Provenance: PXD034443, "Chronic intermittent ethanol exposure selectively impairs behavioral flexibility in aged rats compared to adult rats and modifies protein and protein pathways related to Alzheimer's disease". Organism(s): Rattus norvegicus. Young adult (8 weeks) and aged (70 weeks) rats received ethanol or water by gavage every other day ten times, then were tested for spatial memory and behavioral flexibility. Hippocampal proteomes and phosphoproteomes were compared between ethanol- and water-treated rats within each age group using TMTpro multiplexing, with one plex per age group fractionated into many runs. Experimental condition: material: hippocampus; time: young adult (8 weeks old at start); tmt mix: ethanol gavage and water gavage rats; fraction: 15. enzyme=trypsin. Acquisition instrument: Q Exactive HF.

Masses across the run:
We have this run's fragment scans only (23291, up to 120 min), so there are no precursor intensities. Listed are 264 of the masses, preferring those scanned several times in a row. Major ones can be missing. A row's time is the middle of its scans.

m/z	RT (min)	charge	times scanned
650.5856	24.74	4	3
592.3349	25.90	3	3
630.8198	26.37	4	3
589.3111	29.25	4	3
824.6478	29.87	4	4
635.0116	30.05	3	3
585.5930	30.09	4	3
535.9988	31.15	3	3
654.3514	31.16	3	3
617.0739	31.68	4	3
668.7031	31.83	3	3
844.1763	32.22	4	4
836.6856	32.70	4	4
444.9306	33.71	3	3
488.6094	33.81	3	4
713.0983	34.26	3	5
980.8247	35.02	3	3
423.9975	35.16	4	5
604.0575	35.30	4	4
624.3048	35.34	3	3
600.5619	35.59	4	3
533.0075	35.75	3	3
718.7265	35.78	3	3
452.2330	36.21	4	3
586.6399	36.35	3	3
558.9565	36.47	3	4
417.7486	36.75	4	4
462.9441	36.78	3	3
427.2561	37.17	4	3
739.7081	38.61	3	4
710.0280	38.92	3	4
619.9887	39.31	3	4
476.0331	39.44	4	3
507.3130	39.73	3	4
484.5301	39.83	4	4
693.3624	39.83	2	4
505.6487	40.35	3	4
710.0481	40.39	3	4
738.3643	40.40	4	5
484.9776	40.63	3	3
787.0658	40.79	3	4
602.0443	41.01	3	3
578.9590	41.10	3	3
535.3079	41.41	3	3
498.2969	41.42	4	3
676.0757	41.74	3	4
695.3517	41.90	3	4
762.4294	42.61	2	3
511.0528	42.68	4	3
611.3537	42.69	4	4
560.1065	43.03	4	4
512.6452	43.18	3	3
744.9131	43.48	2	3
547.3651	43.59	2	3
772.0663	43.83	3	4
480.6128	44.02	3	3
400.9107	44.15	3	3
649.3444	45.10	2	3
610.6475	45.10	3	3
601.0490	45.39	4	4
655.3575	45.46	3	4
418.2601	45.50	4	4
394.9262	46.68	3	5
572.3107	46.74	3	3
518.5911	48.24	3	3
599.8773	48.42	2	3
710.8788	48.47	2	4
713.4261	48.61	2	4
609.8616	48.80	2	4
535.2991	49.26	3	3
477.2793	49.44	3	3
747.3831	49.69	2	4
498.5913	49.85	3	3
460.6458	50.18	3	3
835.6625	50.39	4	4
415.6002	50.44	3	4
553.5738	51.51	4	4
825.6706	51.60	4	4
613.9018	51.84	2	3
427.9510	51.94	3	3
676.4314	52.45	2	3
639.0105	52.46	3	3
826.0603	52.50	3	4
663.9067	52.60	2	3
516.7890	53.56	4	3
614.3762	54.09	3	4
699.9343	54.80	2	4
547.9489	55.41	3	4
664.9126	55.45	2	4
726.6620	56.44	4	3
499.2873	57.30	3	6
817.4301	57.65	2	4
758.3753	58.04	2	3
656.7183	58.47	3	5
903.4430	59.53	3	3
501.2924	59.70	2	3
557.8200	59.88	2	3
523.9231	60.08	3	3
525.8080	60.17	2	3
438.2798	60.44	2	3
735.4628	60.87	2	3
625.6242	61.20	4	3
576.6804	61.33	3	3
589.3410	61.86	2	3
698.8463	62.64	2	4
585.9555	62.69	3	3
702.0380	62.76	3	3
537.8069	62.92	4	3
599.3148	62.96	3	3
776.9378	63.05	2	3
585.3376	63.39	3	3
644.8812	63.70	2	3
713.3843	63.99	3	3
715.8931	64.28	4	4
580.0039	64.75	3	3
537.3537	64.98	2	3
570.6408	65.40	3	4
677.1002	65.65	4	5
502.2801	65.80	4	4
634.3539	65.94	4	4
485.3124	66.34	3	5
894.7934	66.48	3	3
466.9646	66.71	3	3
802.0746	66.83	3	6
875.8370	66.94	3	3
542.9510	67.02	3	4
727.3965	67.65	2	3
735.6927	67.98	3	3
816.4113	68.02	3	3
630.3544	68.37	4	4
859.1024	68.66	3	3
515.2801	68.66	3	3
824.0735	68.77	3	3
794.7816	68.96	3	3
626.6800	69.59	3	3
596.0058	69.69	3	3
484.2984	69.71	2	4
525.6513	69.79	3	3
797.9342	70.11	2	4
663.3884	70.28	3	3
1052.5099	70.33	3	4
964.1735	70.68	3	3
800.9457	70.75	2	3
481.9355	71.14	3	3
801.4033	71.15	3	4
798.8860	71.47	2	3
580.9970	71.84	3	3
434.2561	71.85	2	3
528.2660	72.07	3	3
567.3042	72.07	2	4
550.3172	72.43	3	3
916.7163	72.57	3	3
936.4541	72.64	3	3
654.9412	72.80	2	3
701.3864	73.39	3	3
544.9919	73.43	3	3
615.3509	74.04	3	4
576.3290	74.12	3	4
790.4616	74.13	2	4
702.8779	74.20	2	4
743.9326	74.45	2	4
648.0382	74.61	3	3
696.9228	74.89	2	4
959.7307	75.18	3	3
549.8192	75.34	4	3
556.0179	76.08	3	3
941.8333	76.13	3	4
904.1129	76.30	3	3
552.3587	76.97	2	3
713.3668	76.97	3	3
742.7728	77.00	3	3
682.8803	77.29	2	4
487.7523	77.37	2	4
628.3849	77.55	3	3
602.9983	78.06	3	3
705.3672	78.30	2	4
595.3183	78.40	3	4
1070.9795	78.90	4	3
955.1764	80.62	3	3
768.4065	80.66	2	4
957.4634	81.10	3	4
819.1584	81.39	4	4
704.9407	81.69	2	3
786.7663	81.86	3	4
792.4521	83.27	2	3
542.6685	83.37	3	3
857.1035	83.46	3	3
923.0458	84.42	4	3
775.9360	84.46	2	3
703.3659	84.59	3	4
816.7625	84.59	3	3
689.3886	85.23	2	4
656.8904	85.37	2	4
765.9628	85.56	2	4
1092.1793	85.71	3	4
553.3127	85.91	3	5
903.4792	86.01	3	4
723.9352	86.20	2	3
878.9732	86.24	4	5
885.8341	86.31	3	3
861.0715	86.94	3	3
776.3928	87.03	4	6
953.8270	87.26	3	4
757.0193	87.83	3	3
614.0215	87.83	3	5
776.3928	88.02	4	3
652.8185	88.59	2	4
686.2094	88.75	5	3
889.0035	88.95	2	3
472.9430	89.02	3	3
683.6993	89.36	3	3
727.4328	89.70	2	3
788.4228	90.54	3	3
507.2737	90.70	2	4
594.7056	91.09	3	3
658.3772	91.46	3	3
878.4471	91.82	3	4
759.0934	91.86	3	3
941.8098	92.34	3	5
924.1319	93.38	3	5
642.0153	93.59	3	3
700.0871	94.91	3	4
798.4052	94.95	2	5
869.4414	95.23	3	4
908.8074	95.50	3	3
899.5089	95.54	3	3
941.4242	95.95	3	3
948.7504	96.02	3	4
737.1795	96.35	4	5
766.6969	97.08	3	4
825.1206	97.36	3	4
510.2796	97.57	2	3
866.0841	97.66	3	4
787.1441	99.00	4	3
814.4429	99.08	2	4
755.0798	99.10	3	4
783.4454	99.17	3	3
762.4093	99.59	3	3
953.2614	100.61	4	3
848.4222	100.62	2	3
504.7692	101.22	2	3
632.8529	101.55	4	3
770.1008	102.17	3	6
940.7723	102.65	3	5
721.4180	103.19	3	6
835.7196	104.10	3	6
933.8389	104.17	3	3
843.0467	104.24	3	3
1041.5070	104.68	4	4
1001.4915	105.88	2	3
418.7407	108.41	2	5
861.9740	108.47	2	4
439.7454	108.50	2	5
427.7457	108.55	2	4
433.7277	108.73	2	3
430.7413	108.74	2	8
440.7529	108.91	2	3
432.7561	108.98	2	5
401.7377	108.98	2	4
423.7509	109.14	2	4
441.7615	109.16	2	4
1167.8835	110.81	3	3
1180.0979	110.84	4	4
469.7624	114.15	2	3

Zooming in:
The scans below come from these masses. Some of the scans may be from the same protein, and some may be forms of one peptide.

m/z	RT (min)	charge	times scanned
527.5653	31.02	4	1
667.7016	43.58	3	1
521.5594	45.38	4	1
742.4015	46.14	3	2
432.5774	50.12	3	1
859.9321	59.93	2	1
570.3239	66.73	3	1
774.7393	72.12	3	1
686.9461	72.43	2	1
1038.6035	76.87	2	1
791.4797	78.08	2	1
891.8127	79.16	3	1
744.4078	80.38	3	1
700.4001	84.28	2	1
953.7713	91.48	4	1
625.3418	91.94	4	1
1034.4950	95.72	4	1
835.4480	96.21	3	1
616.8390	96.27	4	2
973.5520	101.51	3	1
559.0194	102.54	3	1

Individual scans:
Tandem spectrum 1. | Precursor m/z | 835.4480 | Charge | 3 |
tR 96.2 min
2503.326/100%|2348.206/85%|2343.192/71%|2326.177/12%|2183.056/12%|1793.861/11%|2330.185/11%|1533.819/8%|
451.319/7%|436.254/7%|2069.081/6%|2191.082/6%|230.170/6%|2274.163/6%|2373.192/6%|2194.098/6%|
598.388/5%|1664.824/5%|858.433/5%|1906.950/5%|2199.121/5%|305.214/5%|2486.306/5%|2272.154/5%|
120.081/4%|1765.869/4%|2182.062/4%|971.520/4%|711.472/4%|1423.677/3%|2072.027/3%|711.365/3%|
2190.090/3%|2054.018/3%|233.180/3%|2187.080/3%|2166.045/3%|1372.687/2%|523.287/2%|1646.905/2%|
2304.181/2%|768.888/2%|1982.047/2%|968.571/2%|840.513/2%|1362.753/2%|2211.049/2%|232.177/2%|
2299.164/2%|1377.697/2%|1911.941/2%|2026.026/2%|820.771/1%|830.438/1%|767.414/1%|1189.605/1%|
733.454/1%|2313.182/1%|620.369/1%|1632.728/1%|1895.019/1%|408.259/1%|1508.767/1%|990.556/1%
Possible sequences: no confident match

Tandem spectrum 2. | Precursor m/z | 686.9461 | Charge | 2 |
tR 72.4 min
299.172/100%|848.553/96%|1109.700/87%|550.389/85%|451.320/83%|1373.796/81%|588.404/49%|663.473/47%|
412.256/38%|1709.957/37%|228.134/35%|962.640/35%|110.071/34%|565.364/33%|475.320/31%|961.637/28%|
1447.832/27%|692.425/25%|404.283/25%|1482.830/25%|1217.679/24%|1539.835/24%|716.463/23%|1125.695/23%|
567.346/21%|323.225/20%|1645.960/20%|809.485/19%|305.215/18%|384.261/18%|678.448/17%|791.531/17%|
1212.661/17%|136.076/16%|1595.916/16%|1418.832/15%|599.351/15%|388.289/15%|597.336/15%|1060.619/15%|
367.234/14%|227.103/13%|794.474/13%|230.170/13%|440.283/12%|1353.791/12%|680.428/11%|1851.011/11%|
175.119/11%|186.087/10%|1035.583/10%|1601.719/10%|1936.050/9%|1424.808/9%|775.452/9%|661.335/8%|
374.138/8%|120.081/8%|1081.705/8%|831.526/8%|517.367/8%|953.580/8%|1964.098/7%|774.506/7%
Possible sequences:
#1 LNAILGQIVK[+304.2071]	99%
Assigned peaks:
228.134 → b2
299.172 → b3
305.215 → tag ion
384.261 → a4
412.256 → b4
451.320 → y1
550.389 → y2
663.473 → y3
774.506 → y4-NH3
791.531 → y4
831.526 → y5-NH3
848.553 → y5
961.637 → y6

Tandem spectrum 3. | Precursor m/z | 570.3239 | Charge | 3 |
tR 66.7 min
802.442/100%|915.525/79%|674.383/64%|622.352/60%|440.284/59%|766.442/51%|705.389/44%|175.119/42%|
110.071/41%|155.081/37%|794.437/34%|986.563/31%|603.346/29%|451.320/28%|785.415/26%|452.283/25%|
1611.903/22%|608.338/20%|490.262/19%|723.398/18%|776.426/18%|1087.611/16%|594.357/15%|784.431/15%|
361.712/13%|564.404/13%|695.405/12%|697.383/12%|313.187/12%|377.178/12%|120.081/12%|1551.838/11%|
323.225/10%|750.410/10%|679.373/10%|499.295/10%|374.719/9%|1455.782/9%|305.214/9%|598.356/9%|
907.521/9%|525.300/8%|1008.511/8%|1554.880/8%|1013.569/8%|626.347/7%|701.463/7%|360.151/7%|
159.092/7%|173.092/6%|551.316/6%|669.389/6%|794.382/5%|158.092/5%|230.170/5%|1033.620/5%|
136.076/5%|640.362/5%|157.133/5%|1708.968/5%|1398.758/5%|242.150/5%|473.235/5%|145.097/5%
Possible sequences:
#1 [+304.2071]-PGYTAIQALLSDR	99%
Assigned peaks:
136.076 → Y immonium
145.097 → internal TA-CO
155.081 → internal TA-H2O
158.092 → y1-NH3
173.092 → internal TA
175.119 → y1
242.150 → internal IQ
305.214 → tag ion
313.187 → internal AIQ
360.151 → y3-NH3
377.178 → y3
473.235 → y4-NH3
490.262 → y4
594.357 → a3
603.346 → y5
622.352 → b3
674.383 → y6
695.405 → a4
705.389 → b4-H2O
723.398 → b4
766.442 → a5
776.426 → b5-H2O
784.431 → y7-H2O
785.415 → y7-NH3
794.437 → b5
802.442 → y7
907.521 → b6
915.525 → y8
986.563 → y9
1087.611 → y10

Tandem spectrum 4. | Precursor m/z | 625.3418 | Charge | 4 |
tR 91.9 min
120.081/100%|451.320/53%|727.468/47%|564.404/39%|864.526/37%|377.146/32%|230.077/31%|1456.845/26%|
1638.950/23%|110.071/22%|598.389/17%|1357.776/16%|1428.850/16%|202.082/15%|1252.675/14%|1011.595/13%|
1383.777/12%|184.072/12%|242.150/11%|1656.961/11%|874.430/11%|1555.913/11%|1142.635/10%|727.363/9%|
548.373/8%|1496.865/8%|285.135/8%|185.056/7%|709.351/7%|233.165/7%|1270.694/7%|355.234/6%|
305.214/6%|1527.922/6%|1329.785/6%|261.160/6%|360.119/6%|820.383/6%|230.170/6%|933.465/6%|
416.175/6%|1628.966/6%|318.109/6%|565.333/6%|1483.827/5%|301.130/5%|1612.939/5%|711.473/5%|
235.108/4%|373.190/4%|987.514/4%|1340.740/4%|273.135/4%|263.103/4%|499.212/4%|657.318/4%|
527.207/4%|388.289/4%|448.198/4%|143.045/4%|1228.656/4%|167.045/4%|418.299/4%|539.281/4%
Possible sequences:
#1 [+304.2071]-M[+15.9949]SSTFIGNSTAIQELFK[+304.2071]	90%
Assigned peaks:
120.081 → F immonium
305.214 → tag ion
451.320 → y1
539.281 → b2
598.389 → y2
709.351 → b4-H2O
711.473 → y3
727.363 → b4
874.430 → b5
987.514 → b6

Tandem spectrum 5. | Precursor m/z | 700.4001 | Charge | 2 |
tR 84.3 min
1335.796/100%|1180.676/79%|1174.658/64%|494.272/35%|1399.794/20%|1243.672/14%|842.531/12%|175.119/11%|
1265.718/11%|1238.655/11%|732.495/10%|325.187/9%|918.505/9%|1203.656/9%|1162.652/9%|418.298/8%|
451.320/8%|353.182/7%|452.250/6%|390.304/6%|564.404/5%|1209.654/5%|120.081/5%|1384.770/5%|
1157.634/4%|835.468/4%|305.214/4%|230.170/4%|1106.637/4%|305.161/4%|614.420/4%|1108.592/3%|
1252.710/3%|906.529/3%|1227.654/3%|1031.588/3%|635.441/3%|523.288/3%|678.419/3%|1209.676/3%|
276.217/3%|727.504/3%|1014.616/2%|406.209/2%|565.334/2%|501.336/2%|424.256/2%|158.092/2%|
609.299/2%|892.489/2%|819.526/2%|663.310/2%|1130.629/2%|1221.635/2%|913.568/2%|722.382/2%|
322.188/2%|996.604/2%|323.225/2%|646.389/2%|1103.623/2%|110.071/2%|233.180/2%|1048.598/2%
Possible sequences:
#1 [+304.2071]-LM[+15.9949]LLDATFR	99%
Assigned peaks:
120.081 → F immonium
158.092 → y1-NH3
175.119 → y1
305.161 → y2-NH3
305.214 → tag ion
322.188 → y2
353.182 → y6-NH3^2
390.304 → a1
406.209 → y3-NH3
418.298 → b1
494.272 → y4
501.336 → b2-CH4SO
565.334 → b2
609.299 → y5
614.420 → b3-CH4SO
678.419 → b3
722.382 → y6
727.504 → b4-CH4SO
835.468 → y7
842.531 → b5-CH4SO
906.529 → b5
913.568 → b6-CH4SO
918.505 → y8-CH4SO
1014.616 → b7-CH4SO
1399.794 → prec

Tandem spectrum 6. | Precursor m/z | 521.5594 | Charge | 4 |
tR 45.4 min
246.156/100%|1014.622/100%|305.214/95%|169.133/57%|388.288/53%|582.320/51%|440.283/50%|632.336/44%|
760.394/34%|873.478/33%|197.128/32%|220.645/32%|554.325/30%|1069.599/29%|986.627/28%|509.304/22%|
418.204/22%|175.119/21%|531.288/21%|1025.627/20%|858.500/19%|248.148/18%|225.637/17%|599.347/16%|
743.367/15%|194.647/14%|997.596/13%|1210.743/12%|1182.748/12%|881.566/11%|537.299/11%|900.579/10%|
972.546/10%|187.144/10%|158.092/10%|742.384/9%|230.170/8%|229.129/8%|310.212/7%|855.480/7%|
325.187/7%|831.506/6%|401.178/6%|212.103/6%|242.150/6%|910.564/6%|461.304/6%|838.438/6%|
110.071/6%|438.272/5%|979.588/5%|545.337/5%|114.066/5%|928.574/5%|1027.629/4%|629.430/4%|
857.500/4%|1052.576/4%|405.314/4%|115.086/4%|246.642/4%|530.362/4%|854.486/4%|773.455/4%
Possible sequences:
#1 [+304.2071]-NYK[+304.2071]PVLQTIGDAR	99%
Assigned peaks:
158.092 → y1-NH3
169.133 → internal PV-CO
175.119 → y1
197.128 → internal PV
229.129 → y2-NH3
242.150 → internal LQ
246.156 → y2
305.214 → tag ion
310.212 → internal PVL
401.178 → y4-NH3
418.204 → y4
438.272 → internal PVLQ
530.362 → internal K[+304.2071]P
531.288 → y5
554.325 → a2
582.320 → b2
629.430 → internal K[+304.2071]PV
632.336 → y6
742.384 → y7-H2O
743.367 → y7-NH3
760.394 → y7
873.478 → y8
972.546 → y9
986.627 → a3
997.596 → b3-NH3
1014.622 → b3
1052.576 → y10-NH3
1069.599 → y10
1182.748 → a5
1210.743 → b5

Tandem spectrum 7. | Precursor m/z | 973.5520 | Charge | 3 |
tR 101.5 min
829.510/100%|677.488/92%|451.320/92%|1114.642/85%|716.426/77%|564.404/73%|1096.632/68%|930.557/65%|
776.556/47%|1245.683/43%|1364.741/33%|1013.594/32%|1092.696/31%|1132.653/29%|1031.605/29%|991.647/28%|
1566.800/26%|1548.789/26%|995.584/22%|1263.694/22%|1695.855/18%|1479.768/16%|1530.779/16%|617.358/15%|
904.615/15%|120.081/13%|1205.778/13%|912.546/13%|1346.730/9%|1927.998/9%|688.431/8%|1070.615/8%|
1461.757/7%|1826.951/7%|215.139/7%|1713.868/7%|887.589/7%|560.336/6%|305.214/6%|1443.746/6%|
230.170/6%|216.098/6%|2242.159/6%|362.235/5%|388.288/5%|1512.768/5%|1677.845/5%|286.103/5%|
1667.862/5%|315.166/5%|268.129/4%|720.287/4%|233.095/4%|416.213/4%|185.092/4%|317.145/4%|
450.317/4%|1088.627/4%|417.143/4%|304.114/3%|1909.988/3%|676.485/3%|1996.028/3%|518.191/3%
Possible sequences:
#1 [+304.2071]-GPTGVITTTMTDSFLTSQVLLK[+304.2071]	99%
Assigned peaks:
120.081 → F immonium
215.139 → internal IT
216.098 → internal SQ
233.095 → internal TM
286.103 → internal TDS-H2O
304.114 → internal TDS
305.214 → tag ion
315.166 → internal SQV
317.145 → internal TSQ
362.235 → b1
416.213 → internal TSQV
451.320 → y1
560.336 → b3
564.404 → y2
617.358 → b4
677.488 → y3
688.431 → a5
716.426 → b5
776.556 → y4
829.510 → b6
887.589 → y5-NH3
904.615 → y5
912.546 → b7-H2O
930.557 → b7
991.647 → y6
1013.594 → b8-H2O
1031.605 → b8
1092.696 → y7
1114.642 → b9-H2O
1132.653 → b9
1205.778 → y8
1245.683 → b10-H2O
1263.694 → b10
1346.730 → b11-H2O
1364.741 → b11
1461.757 → b12-H2O
1479.768 → b12
1548.789 → b13-H2O
1566.800 → b13
1695.855 → b14-H2O
1713.868 → b14
1826.951 → b15
1909.988 → b16-H2O
1927.998 → b16
2242.159 → b19

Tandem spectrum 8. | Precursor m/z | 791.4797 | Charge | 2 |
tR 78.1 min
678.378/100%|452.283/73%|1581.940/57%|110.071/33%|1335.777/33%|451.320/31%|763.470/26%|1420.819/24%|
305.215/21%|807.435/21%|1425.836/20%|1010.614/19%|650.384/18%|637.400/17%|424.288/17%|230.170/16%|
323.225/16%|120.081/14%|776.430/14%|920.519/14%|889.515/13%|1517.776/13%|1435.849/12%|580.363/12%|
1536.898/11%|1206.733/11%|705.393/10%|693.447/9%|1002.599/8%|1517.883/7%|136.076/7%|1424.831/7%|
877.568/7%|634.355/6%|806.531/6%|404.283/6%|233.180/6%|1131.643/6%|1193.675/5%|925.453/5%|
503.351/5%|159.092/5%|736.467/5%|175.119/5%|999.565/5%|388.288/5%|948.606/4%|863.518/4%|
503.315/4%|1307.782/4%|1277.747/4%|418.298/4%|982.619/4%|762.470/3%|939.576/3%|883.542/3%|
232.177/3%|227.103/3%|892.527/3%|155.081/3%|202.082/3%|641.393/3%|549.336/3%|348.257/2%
Possible sequences:
#1 [+304.2071]-PTMAALLEK[+304.2071]	99%
Assigned peaks:
305.215 → tag ion
451.320 → y1
503.315 → b2
580.363 → y2
634.355 → b3
693.447 → y3
705.393 → b4
776.430 → b5
806.531 → y4
877.568 → y5
889.515 → b6
948.606 → y6
1002.599 → b7
1131.643 → b8

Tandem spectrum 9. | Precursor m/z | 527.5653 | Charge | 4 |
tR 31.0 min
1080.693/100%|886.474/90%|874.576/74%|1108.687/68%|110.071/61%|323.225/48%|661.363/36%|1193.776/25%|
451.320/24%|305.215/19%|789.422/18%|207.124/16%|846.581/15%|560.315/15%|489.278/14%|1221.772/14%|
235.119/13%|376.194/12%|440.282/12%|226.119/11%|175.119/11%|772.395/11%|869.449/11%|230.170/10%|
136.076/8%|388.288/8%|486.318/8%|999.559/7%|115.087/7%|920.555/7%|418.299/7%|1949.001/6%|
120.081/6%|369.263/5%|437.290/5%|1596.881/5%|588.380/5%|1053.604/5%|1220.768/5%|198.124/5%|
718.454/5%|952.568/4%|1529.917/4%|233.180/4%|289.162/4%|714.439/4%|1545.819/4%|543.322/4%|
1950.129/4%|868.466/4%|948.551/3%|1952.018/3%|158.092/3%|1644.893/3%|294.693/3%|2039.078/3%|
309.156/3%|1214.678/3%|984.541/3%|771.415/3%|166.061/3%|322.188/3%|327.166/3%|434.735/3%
Possible sequences:
#1 [+304.2071]-K[+304.2071]HPHLPQTALSGGR	99%
Assigned peaks:
110.071 → H immonium
158.092 → y1-NH3
175.119 → y1
198.124 → internal PQ-CO
207.124 → internal HP-CO
226.119 → internal PQ
235.119 → internal HP
289.162 → y3
305.215 → tag ion
309.156 → internal PQT-H2O
327.166 → internal PQT
369.263 → b1^2
376.194 → y4
434.735 → y9-H2O^2
440.282 → b6^3
486.318 → b3^2
489.278 → y5
560.315 → y6
661.363 → y7
771.415 → y8-H2O
772.395 → y8-NH3
789.422 → y8
846.581 → a2
868.466 → y9-H2O
869.449 → y9-NH3
874.576 → b2
886.474 → y9
999.559 → y10
1080.693 → a4
1108.687 → b4
1193.776 → a5
1221.772 → b5
1529.917 → b8-H2O

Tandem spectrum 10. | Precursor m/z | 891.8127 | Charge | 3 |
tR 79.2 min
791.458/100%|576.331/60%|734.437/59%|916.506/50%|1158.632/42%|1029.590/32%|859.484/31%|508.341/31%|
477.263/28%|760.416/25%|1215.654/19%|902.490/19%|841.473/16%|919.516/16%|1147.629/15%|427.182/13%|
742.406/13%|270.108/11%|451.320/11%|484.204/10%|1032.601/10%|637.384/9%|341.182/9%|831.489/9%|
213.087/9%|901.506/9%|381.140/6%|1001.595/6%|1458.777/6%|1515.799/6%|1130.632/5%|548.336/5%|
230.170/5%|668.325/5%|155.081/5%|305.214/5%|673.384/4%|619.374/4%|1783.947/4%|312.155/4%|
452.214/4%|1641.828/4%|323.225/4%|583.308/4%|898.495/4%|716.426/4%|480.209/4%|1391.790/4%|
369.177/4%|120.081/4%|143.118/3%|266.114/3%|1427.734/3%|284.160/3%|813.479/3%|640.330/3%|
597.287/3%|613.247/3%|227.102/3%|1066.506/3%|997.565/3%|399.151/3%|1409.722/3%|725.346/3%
Possible sequences:
#1 [+304.2071]-GDVPSVGLEGPDVDLQGPEGK[+304.2071]	99%
Assigned peaks:
155.081 → internal GP
213.087 → internal PD
227.102 → internal PE
270.108 → internal GPD
284.160 → internal VPS
305.214 → tag ion
312.155 → internal DVP
341.182 → internal PSVG
369.177 → internal GPDV
399.151 → internal EGPD
427.182 → internal PDVD
451.320 → y1
477.263 → b2
508.341 → y2
548.336 → a3
576.331 → b3
583.308 → internal PSVGLE
619.374 → y3-H2O
637.384 → y3
668.325 → internal PDVDLQ
673.384 → b4
716.426 → y4-H2O
734.437 → y4
742.406 → b5-H2O
760.416 → b5
791.458 → y5
831.489 → a6
841.473 → b6-H2O
859.484 → b6
898.495 → b7-H2O
901.506 → y6-H2O
902.490 → y6-NH3
916.506 → b7
919.516 → y6
1001.595 → a8
1029.590 → b8
1032.601 → y7
1130.632 → a9
1147.629 → y8
1158.632 → b9
1215.654 → b10
1409.722 → b12-H2O
1427.734 → b12
1458.777 → y11
1515.799 → y12
1641.828 → b14

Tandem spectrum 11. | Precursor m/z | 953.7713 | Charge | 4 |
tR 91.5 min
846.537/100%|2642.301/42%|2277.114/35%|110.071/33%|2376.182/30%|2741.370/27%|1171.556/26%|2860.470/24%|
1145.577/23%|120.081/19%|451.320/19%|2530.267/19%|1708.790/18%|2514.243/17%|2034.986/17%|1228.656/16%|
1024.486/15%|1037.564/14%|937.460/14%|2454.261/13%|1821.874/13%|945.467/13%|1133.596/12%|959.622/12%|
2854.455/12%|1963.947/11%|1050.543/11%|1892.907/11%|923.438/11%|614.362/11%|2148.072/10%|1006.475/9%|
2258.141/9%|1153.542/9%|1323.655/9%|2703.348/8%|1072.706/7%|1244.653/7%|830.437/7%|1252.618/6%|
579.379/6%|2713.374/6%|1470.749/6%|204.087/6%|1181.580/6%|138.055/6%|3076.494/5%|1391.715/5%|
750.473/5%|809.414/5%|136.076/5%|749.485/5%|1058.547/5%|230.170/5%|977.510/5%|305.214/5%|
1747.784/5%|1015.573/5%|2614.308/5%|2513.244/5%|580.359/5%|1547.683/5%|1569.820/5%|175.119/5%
Possible sequences:
#1 [+304.2071]-SQSSNDTFPTAMHIAAALEVHQVLLPGLQK[+304.2071]	99%
Assigned peaks:
110.071 → H immonium
120.081 → F immonium
305.214 → tag ion
451.320 → y1
579.379 → y2
749.485 → y4
846.537 → y5
923.438 → b6
959.622 → y6
1006.475 → b7-H2O
1024.486 → b7
1072.706 → y7
1153.542 → b8-H2O
1171.556 → b8
1708.790 → b13
1821.874 → b14
1892.907 → b15
1963.947 → b16
2034.986 → b17
2148.072 → b18
2277.114 → b19
2376.182 → b20
2513.244 → b21

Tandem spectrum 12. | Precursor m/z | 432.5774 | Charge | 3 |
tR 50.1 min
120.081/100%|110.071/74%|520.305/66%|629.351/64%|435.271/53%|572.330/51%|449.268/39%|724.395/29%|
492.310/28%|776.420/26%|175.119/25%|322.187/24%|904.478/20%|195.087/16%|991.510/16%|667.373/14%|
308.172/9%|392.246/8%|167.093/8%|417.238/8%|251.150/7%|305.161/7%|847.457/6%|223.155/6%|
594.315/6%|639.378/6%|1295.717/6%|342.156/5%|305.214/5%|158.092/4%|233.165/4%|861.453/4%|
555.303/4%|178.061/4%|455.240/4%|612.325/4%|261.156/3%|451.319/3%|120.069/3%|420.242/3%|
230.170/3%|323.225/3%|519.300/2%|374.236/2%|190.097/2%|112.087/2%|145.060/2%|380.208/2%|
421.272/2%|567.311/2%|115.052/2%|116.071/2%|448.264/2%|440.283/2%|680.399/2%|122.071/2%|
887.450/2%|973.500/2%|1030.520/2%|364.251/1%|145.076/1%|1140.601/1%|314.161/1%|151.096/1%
Possible sequences:
#1 [+304.2071]-SGAFGHLFR	99%
Assigned peaks:
110.071 → H immonium
112.087 → R-NH3 immonium
120.081 → F immonium
158.092 → y1-NH3
167.093 → internal GH-CO
175.119 → y1
195.087 → internal GH
223.155 → internal HL-CO
251.150 → internal HL
305.161 → y2-NH3
305.214 → tag ion
308.172 → internal GHL
322.187 → y2
342.156 → internal FGH
364.251 → a1
392.246 → b1
421.272 → a2
435.271 → y3
449.268 → b2
455.240 → internal FGHL
492.310 → a3
520.305 → b3
555.303 → y4-NH3
572.330 → y4
612.325 → y5-NH3
629.351 → y5
639.378 → a4
667.373 → b4
724.395 → b5
776.420 → y6
847.457 → y7
861.453 → b6
887.450 → y8-NH3
904.478 → y8
1295.717 → prec

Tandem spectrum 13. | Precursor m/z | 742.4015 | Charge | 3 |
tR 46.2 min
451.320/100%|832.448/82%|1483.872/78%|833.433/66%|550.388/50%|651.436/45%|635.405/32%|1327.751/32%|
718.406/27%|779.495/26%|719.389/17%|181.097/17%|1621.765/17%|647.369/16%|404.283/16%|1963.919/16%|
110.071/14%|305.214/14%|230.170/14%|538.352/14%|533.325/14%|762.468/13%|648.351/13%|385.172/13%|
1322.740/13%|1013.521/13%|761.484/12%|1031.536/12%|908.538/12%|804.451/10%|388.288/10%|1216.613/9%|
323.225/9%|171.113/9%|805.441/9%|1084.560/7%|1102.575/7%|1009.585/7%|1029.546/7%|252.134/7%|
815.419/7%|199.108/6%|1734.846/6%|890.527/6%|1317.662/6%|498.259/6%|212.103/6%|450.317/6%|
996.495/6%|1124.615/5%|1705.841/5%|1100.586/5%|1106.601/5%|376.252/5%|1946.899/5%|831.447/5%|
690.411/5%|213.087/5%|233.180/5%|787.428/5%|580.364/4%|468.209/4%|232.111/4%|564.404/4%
Possible sequences:
#1 [+304.2071]-VENAN[+0.9840]PTANTEQTVK[+304.2071]	65%
#2 [+304.2071]-VEN[+0.9840]ANPTANTEQTVK[+304.2071]	30%
Same sequence; the site is what is uncertain.
Assigned peaks (top candidate):
171.113 → internal PT-CO
181.097 → internal PT-H2O
199.108 → internal PT
213.087 → internal N[+0.9840]P
305.214 → tag ion
385.172 → internal AN[+0.9840]PT
404.283 → b1
451.320 → y1
533.325 → b2
550.388 → y2
647.369 → b3
651.436 → y3
690.411 → a4
718.406 → b4
761.484 → y4-H2O
762.468 → y4-NH3
779.495 → y4
805.441 → a5
815.419 → b5-H2O
833.433 → b5
890.527 → y5-H2O
908.538 → y5
1009.585 → y6
1013.521 → b7-H2O
1031.536 → b7
1084.560 → b8-H2O
1102.575 → b8
1106.601 → y7-NH3
1216.613 → b9
1317.662 → b10

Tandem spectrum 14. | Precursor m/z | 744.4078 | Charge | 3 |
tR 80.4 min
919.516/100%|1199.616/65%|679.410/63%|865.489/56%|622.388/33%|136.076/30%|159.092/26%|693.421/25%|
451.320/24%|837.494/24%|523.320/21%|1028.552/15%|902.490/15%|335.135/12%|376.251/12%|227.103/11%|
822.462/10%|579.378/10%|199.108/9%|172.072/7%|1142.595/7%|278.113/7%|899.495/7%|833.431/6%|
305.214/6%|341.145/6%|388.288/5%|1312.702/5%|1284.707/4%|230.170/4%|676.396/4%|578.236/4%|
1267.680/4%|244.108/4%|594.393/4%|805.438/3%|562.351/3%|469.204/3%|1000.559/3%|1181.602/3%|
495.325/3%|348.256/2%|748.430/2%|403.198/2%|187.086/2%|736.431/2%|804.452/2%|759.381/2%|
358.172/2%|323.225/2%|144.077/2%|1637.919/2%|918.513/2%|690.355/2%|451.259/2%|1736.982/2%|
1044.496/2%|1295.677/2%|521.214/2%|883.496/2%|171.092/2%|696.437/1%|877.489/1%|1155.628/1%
Possible sequences:
#1 [+304.2071]-AFVGWYNGLPENQK[+304.2071]	99%
Assigned peaks:
136.076 → Y immonium
144.077 → internal NG-CO
159.092 → W immonium
172.072 → internal NG
199.108 → internal PE-CO
227.103 → internal PE
244.108 → internal GW
278.113 → internal YN
305.214 → tag ion
335.135 → internal YNG
341.145 → internal PEN
348.256 → a1
376.251 → b1
451.259 → y5-H2O^2
451.320 → y1
469.204 → internal PENQ
495.325 → a2
521.214 → internal GWYN
523.320 → b2
562.351 → y2-NH3
579.378 → y2
594.393 → a3
622.388 → b3
676.396 → y3-NH3
679.410 → b4
693.421 → y3
804.452 → y4-H2O
805.438 → y4-NH3
822.462 → y4
837.494 → a5
865.489 → b5
902.490 → y5-NH3
919.516 → y5
1000.559 → a6
1028.552 → b6
1142.595 → b7
1181.602 → b8-H2O
1199.616 → b8
1284.707 → a9
1295.677 → b9-NH3
1312.702 → b9

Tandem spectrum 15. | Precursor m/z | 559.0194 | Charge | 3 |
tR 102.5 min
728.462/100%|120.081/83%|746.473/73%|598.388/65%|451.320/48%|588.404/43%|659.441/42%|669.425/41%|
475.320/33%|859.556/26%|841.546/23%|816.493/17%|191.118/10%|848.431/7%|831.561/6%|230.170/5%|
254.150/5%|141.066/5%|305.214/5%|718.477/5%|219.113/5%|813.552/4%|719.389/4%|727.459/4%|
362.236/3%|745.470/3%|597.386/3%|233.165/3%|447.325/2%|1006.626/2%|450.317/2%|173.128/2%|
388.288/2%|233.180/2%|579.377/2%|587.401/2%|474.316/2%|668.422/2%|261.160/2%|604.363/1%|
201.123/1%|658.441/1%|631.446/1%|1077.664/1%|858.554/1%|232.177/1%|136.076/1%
Possible sequences:
#1 [+304.2071]-GLLASLFAFK[+304.2071]	99%
Assigned peaks:
120.081 → F immonium
173.128 → internal SL-CO
191.118 → internal FA-CO
201.123 → internal SL
219.113 → internal FA
233.165 → internal LF-CO
261.160 → internal LF
305.214 → tag ion
362.236 → b1
447.325 → a2
451.320 → y1
475.320 → b2
588.404 → b3
598.388 → y2
631.446 → a4
659.441 → b4
669.425 → y3
718.477 → a5
728.462 → b5-H2O
746.473 → b5
816.493 → y4
831.561 → a6
841.546 → b6-H2O
859.556 → b6
1006.626 → b7
1077.664 → b8

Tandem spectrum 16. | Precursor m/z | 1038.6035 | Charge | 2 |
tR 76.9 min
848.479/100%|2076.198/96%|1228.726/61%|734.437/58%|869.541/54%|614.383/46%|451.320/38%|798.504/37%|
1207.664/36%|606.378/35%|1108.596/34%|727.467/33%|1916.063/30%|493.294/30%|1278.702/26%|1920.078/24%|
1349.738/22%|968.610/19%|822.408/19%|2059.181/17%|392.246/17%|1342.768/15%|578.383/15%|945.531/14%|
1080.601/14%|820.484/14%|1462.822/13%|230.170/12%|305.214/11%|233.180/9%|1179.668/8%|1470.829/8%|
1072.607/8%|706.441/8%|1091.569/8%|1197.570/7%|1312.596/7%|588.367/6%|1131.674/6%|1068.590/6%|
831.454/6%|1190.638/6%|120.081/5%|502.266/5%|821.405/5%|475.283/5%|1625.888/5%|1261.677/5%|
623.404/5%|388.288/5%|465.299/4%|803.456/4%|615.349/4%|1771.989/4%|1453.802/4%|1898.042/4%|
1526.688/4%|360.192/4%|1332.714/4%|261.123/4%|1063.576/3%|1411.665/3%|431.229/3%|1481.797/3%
Possible sequences:
#1 [+304.2071]-STIQNPYVAALYK[+304.2071]	99%
Assigned peaks:
261.123 → internal PY
305.214 → tag ion
360.192 → internal PYV
392.246 → b1
431.229 → internal PYVA
451.320 → y1
465.299 → a2
475.283 → b2-H2O
493.294 → b2
502.266 → internal PYVAA
578.383 → a3
588.367 → b3-H2O
606.378 → b3
614.383 → y2
615.349 → internal PYVAAL
706.441 → a4
727.467 → y3
734.437 → b4
798.504 → y4
820.484 → a5
831.454 → b5-NH3
848.479 → b5
869.541 → y5
945.531 → b6
968.610 → y6
1080.601 → a7
1091.569 → b7-NH3
1108.596 → b7
1131.674 → y7
1179.668 → a8
1190.638 → b8-NH3
1207.664 → b8
1228.726 → y8
1261.677 → b9-NH3
1278.702 → b9
1332.714 → b10-NH3
1342.768 → y9
1349.738 → b10
1453.802 → y10-NH3
1462.822 → b11
1470.829 → y10
1625.888 → b12
2076.198 → prec

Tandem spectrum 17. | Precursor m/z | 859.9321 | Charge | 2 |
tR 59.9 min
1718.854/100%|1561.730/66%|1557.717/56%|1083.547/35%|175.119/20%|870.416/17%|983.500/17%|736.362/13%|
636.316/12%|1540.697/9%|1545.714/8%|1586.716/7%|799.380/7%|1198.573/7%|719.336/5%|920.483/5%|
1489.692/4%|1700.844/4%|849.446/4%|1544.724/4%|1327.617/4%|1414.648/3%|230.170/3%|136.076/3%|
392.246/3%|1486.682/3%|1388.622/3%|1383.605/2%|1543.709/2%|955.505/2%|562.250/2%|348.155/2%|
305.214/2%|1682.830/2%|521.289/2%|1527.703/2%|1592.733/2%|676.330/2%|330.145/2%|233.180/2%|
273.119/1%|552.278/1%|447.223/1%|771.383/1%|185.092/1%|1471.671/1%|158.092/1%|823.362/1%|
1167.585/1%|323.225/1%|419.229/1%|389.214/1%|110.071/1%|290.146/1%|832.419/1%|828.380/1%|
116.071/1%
Possible sequences:
#1 [+304.2071]-SEDYALPSYVDR	99%
Assigned peaks:
136.076 → Y immonium
158.092 → y1-NH3
175.119 → y1
273.119 → y2-NH3
290.146 → y2
305.214 → tag ion
330.145 → internal PSY-H2O
348.155 → internal PSY
389.214 → y3
392.246 → b1
447.223 → internal PSYV
521.289 → b2
552.278 → y4
562.250 → internal PSYVD
636.316 → b3
719.336 → y6-NH3
736.362 → y6
771.383 → a4
799.380 → b4
832.419 → y7-NH3
849.446 → y7
870.416 → b5
920.483 → y8
955.505 → a6
983.500 → b6
1083.547 → y9
1167.585 → b8
1198.573 → y10
1327.617 → y11
1718.854 → prec

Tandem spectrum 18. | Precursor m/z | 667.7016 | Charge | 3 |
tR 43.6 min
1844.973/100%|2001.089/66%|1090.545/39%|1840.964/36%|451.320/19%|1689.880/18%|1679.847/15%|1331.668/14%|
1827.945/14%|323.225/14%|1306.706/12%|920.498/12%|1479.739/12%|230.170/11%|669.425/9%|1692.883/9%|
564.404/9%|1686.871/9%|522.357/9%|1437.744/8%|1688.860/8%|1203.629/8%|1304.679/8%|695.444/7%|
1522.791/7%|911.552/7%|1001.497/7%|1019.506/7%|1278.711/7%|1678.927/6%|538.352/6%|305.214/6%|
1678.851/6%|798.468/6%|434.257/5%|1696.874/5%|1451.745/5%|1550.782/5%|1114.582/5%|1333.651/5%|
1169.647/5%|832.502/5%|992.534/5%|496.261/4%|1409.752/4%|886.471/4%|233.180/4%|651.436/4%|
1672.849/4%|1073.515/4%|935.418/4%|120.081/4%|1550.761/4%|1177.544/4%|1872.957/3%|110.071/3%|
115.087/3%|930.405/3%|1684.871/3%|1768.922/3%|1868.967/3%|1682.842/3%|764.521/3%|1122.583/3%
Possible sequences:
#1 [+304.2071]-EREQQDLEFAK[+304.2071]	99%
Assigned peaks:
120.081 → F immonium
305.214 → tag ion
434.257 → b1
451.320 → y1
522.357 → y2
669.425 → y3
798.468 → y4
911.552 → y5
1073.515 → b6-NH3
1090.545 → b6
1203.629 → b7
1451.745 → a9
1479.739 → b9
1522.791 → a10
1550.782 → b10
2001.089 → prec

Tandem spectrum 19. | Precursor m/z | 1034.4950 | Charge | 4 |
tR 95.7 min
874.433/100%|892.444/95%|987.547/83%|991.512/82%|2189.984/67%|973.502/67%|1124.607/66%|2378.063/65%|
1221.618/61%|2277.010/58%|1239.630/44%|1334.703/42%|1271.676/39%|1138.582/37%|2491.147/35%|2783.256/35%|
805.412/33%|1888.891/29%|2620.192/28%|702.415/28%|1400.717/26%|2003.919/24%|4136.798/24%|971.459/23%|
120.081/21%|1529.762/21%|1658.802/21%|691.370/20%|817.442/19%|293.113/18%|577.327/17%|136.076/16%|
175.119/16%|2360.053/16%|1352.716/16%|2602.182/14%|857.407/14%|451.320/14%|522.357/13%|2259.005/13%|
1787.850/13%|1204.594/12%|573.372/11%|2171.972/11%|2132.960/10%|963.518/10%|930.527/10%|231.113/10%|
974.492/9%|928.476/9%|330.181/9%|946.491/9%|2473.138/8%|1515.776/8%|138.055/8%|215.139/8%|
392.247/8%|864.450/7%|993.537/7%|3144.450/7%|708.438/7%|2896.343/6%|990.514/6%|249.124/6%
Possible sequences:
#1 [+304.2071]-SGQNNSVFTLYELTSGEDTEEEEFHGLDEATLLR	99%
Assigned peaks:
120.081 → F immonium
136.076 → Y immonium
175.119 → y1
215.139 → internal TL
231.113 → internal FT-H2O
249.124 → internal FT
293.113 → internal YE
392.247 → b1
573.372 → y5
577.327 → b3
691.370 → b4
702.415 → y6
805.412 → b5
817.442 → y7
864.450 → a6
874.433 → b6-H2O
892.444 → b6
930.527 → y8
963.518 → a7
973.502 → b7-H2O
974.492 → b7-NH3
987.547 → y9
991.512 → b7
1124.607 → y10
1138.582 → b8
1221.618 → b9-H2O
1239.630 → b9
1271.676 → y11
1334.703 → b10-H2O
1352.716 → b10
1400.717 → y12
1515.776 → b11
1529.762 → y13
1658.802 → y14
1787.850 → y15
1888.891 → y16
2003.919 → y17
2132.960 → y18
2171.972 → y19-H2O
2189.984 → y19
2259.005 → y20-H2O
2277.010 → y20
2360.053 → y21-H2O
2378.063 → y21
2473.138 → y22-H2O
2491.147 → y22
2602.182 → y23-H2O
2620.192 → y23
2783.256 → y24
2896.343 → y25
3144.450 → y27

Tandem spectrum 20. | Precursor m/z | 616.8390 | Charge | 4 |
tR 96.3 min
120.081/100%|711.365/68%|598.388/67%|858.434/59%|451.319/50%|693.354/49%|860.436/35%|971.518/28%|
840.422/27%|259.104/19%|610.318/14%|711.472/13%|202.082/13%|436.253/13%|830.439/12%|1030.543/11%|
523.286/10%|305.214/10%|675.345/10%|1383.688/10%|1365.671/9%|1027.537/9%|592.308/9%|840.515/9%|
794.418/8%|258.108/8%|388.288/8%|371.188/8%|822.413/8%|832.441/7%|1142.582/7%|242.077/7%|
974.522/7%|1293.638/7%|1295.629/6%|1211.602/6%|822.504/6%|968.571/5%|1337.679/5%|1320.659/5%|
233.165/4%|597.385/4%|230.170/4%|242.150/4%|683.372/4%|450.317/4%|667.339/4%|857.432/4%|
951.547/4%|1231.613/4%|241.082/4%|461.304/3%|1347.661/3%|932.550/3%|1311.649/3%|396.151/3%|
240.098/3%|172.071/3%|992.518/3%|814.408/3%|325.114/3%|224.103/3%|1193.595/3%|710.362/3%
Relative to scan 4, this peptide measures about 34.01 Da lighter. Recurring here: that scan's y1, y2 and y3.
Possible sequences:
#1 [+304.2071]-MSSTFIGNS[-18.0106]TAIQELFK[+304.2071]	70%
#2 [+304.2071]-MSSTFIGNST[-18.0106]AIQELFK[+304.2071]	15%
Same sequence; the site is what is uncertain.
Assigned peaks (top candidate):
120.081 → F immonium
172.071 → internal GN
240.098 → internal QE-H2O
242.150 → internal IQ
258.108 → internal QE
305.214 → tag ion
436.253 → b1
451.319 → y1
523.286 → b2
592.308 → b3-H2O
598.388 → y2
610.318 → b3
683.372 → a4
693.354 → b4-H2O
711.365 → b4
711.472 → y3
822.504 → y4-H2O
830.439 → a5
840.422 → b5-H2O
840.515 → y4
858.434 → b5
951.547 → y5-NH3
968.571 → y5
971.518 → b6
1142.582 → b8
1193.595 → b9-H2O
1211.602 → b9
1295.629 → b10-NH3
1365.671 → b11-H2O
1383.688 → b11

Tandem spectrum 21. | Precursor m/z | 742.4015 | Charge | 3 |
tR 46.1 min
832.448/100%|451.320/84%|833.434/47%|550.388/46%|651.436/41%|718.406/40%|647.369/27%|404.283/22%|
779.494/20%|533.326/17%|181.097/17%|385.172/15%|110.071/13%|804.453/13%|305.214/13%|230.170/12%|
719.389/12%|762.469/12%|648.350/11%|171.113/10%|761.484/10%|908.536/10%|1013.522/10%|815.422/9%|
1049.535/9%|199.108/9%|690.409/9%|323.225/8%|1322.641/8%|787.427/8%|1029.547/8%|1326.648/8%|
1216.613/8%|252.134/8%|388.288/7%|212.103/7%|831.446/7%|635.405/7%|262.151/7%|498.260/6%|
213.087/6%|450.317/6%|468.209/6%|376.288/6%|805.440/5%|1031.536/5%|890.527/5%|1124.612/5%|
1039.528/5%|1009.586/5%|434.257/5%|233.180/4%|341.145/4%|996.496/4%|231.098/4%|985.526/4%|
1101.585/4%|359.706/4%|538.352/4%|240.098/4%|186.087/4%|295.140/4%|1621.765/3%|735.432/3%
Possible sequences:
#1 [+304.2071]-VENANPTAN[+0.9840]TEQTVK[+304.2071]	70%
#2 [+304.2071]-VENAN[+0.9840]PTANTEQTVK[+304.2071]	25%
Same sequence; the site is what is uncertain.
Assigned peaks (top candidate):
171.113 → internal PT-CO
181.097 → internal PT-H2O
186.087 → internal NA
199.108 → internal PT
212.103 → internal NP
213.087 → internal TE-H2O
231.098 → internal TE
305.214 → tag ion
376.288 → a1
385.172 → internal PTAN[+0.9840]
404.283 → b1
451.320 → y1
533.326 → b2
550.388 → y2
647.369 → b3
651.436 → y3
690.409 → a4
718.406 → b4
761.484 → y4-H2O
762.469 → y4-NH3
779.494 → y4
804.453 → a5
815.422 → b5-NH3
832.448 → b5
890.527 → y5-H2O
908.536 → y5
1009.586 → y6
1013.522 → b7-NH3
1101.585 → b8
1124.612 → y7
1216.613 → b9

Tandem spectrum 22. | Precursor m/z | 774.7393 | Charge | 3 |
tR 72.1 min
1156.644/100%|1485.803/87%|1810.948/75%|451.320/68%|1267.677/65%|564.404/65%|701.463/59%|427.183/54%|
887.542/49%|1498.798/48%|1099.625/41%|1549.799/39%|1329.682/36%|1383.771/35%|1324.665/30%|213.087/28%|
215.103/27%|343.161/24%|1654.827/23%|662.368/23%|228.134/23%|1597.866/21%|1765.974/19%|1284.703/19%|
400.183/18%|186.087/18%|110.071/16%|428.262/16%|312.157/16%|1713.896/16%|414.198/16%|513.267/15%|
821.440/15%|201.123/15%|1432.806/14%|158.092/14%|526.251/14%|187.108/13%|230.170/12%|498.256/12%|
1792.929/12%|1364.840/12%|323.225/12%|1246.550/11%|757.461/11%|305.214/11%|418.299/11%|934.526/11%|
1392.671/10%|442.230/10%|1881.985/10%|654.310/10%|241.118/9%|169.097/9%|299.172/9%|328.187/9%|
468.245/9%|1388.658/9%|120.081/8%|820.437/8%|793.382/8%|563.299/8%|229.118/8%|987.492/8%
Possible sequences:
#1 VDINAPDVDVQGPDWHLK[+304.2071]	99%
Assigned peaks:
110.071 → H immonium
158.092 → internal NA-CO
169.097 → internal AP
186.087 → internal NA
187.108 → a2
201.123 → internal DI-CO
213.087 → internal PD
215.103 → b2
228.134 → internal IN
229.118 → internal DI
299.172 → internal INA
305.214 → tag ion
312.157 → internal PDV
328.187 → b3
343.161 → internal DIN
400.183 → internal DVQG
414.198 → internal DINA
427.183 → internal PDVD
442.230 → b4
451.320 → y1
513.267 → b5
526.251 → internal PDVDV
564.404 → y2
654.310 → internal PDVDVQ
701.463 → y3
887.542 → y4
1099.625 → y6
1156.644 → y7
1267.677 → y8-NH3
1284.703 → y8
1383.771 → y9
1498.798 → y10
1597.866 → y11
1792.929 → y13-NH3

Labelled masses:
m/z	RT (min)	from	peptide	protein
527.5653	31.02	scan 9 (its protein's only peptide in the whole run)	[+304.2071]-K[+304.2071]HPHLPQTALSGGR	Dennd4a (rests on one peptide)
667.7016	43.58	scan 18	[+304.2071]-EREQQDLEFAK[+304.2071]	Psmd3
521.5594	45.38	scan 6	[+304.2071]-NYK[+304.2071]PVLQTIGDAR	Nceh1
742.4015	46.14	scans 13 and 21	[+304.2071]-VENANPTAN[+0.9840]TEQTVK[+304.2071] (site uncertain)	Lrrc7
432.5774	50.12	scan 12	[+304.2071]-SGAFGHLFR	Tubb3
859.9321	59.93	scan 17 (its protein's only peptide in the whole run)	[+304.2071]-SEDYALPSYVDR	Cox4i1 (rests on one peptide)
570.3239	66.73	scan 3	[+304.2071]-PGYTAIQALLSDR	Fdxr
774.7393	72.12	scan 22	VDINAPDVDVQGPDWHLK[+304.2071]	Ahnak
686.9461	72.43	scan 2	LNAILGQIVK[+304.2071]	Gria1
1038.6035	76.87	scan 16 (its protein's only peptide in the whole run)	[+304.2071]-STIQNPYVAALYK[+304.2071]	Plpp3 (rests on one peptide)
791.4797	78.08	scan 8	[+304.2071]-PTMAALLEK[+304.2071]	Lrrc7
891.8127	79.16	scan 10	[+304.2071]-GDVPSVGLEGPDVDLQGPEGK[+304.2071]	Ahnak
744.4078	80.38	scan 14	[+304.2071]-AFVGWYNGLPENQK[+304.2071]	Fdxr
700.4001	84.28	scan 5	[+304.2071]-LM[+15.9949]LLDATFR	Nceh1
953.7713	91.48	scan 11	[+304.2071]-SQSSNDTFPTAMHIAAALEVHQVLLPGLQK[+304.2071]	Fh
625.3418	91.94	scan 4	[+304.2071]-M[+15.9949]SSTFIGNSTAIQELFK[+304.2071]	Tubb3
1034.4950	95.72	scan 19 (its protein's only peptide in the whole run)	[+304.2071]-SGQNNSVFTLYELTSGEDTEEEEFHGLDEATLLR	Vps25 (rests on one peptide)
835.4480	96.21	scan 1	not assigned	-
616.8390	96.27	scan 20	[+304.2071]-MSSTFIGNS[-18.0106]TAIQELFK[+304.2071] (site uncertain)	Tubb3
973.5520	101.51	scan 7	[+304.2071]-GPTGVITTTMTDSFLTSQVLLK[+304.2071]	Fdxr
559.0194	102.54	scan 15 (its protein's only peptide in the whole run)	[+304.2071]-GLLASLFAFK[+304.2071]	C2cd2l (rests on one peptide)

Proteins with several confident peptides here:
- Scans 3, 7 and 14: 3 peptides of NADPH:adrenodoxin oxidoreductase, mitochondrial (Fdxr, P56522). These scans cover residues 159-172, 405-426 and 439-451 of its 494 residues.
- Scans 4, 12 and 20: 2 peptides of Tubulin beta-3 chain (Tubb3, Q4QRB4). These scans cover residues 78-86 and 363-379 of its 450 residues.
- Scans 5 and 6: 2 peptides of Neutral cholesterol ester hydrolase 1 (Nceh1, B2GV54). These scans cover residues 33-41 and 299-311 of its 408 residues.
- Scans 8, 13 and 21: 2 peptides of Leucine-rich repeat-containing protein 7 (Lrrc7, P70587). These scans cover residues 596-610 and 1222-1230 of its 1490 residues.
- Scans 10 and 22: 2 peptides of AHNAK nucleoprotein (Ahnak, A0ABK0LFP9). These scans cover residues 1515-1532 and 5012-5032 of its 5678 residues.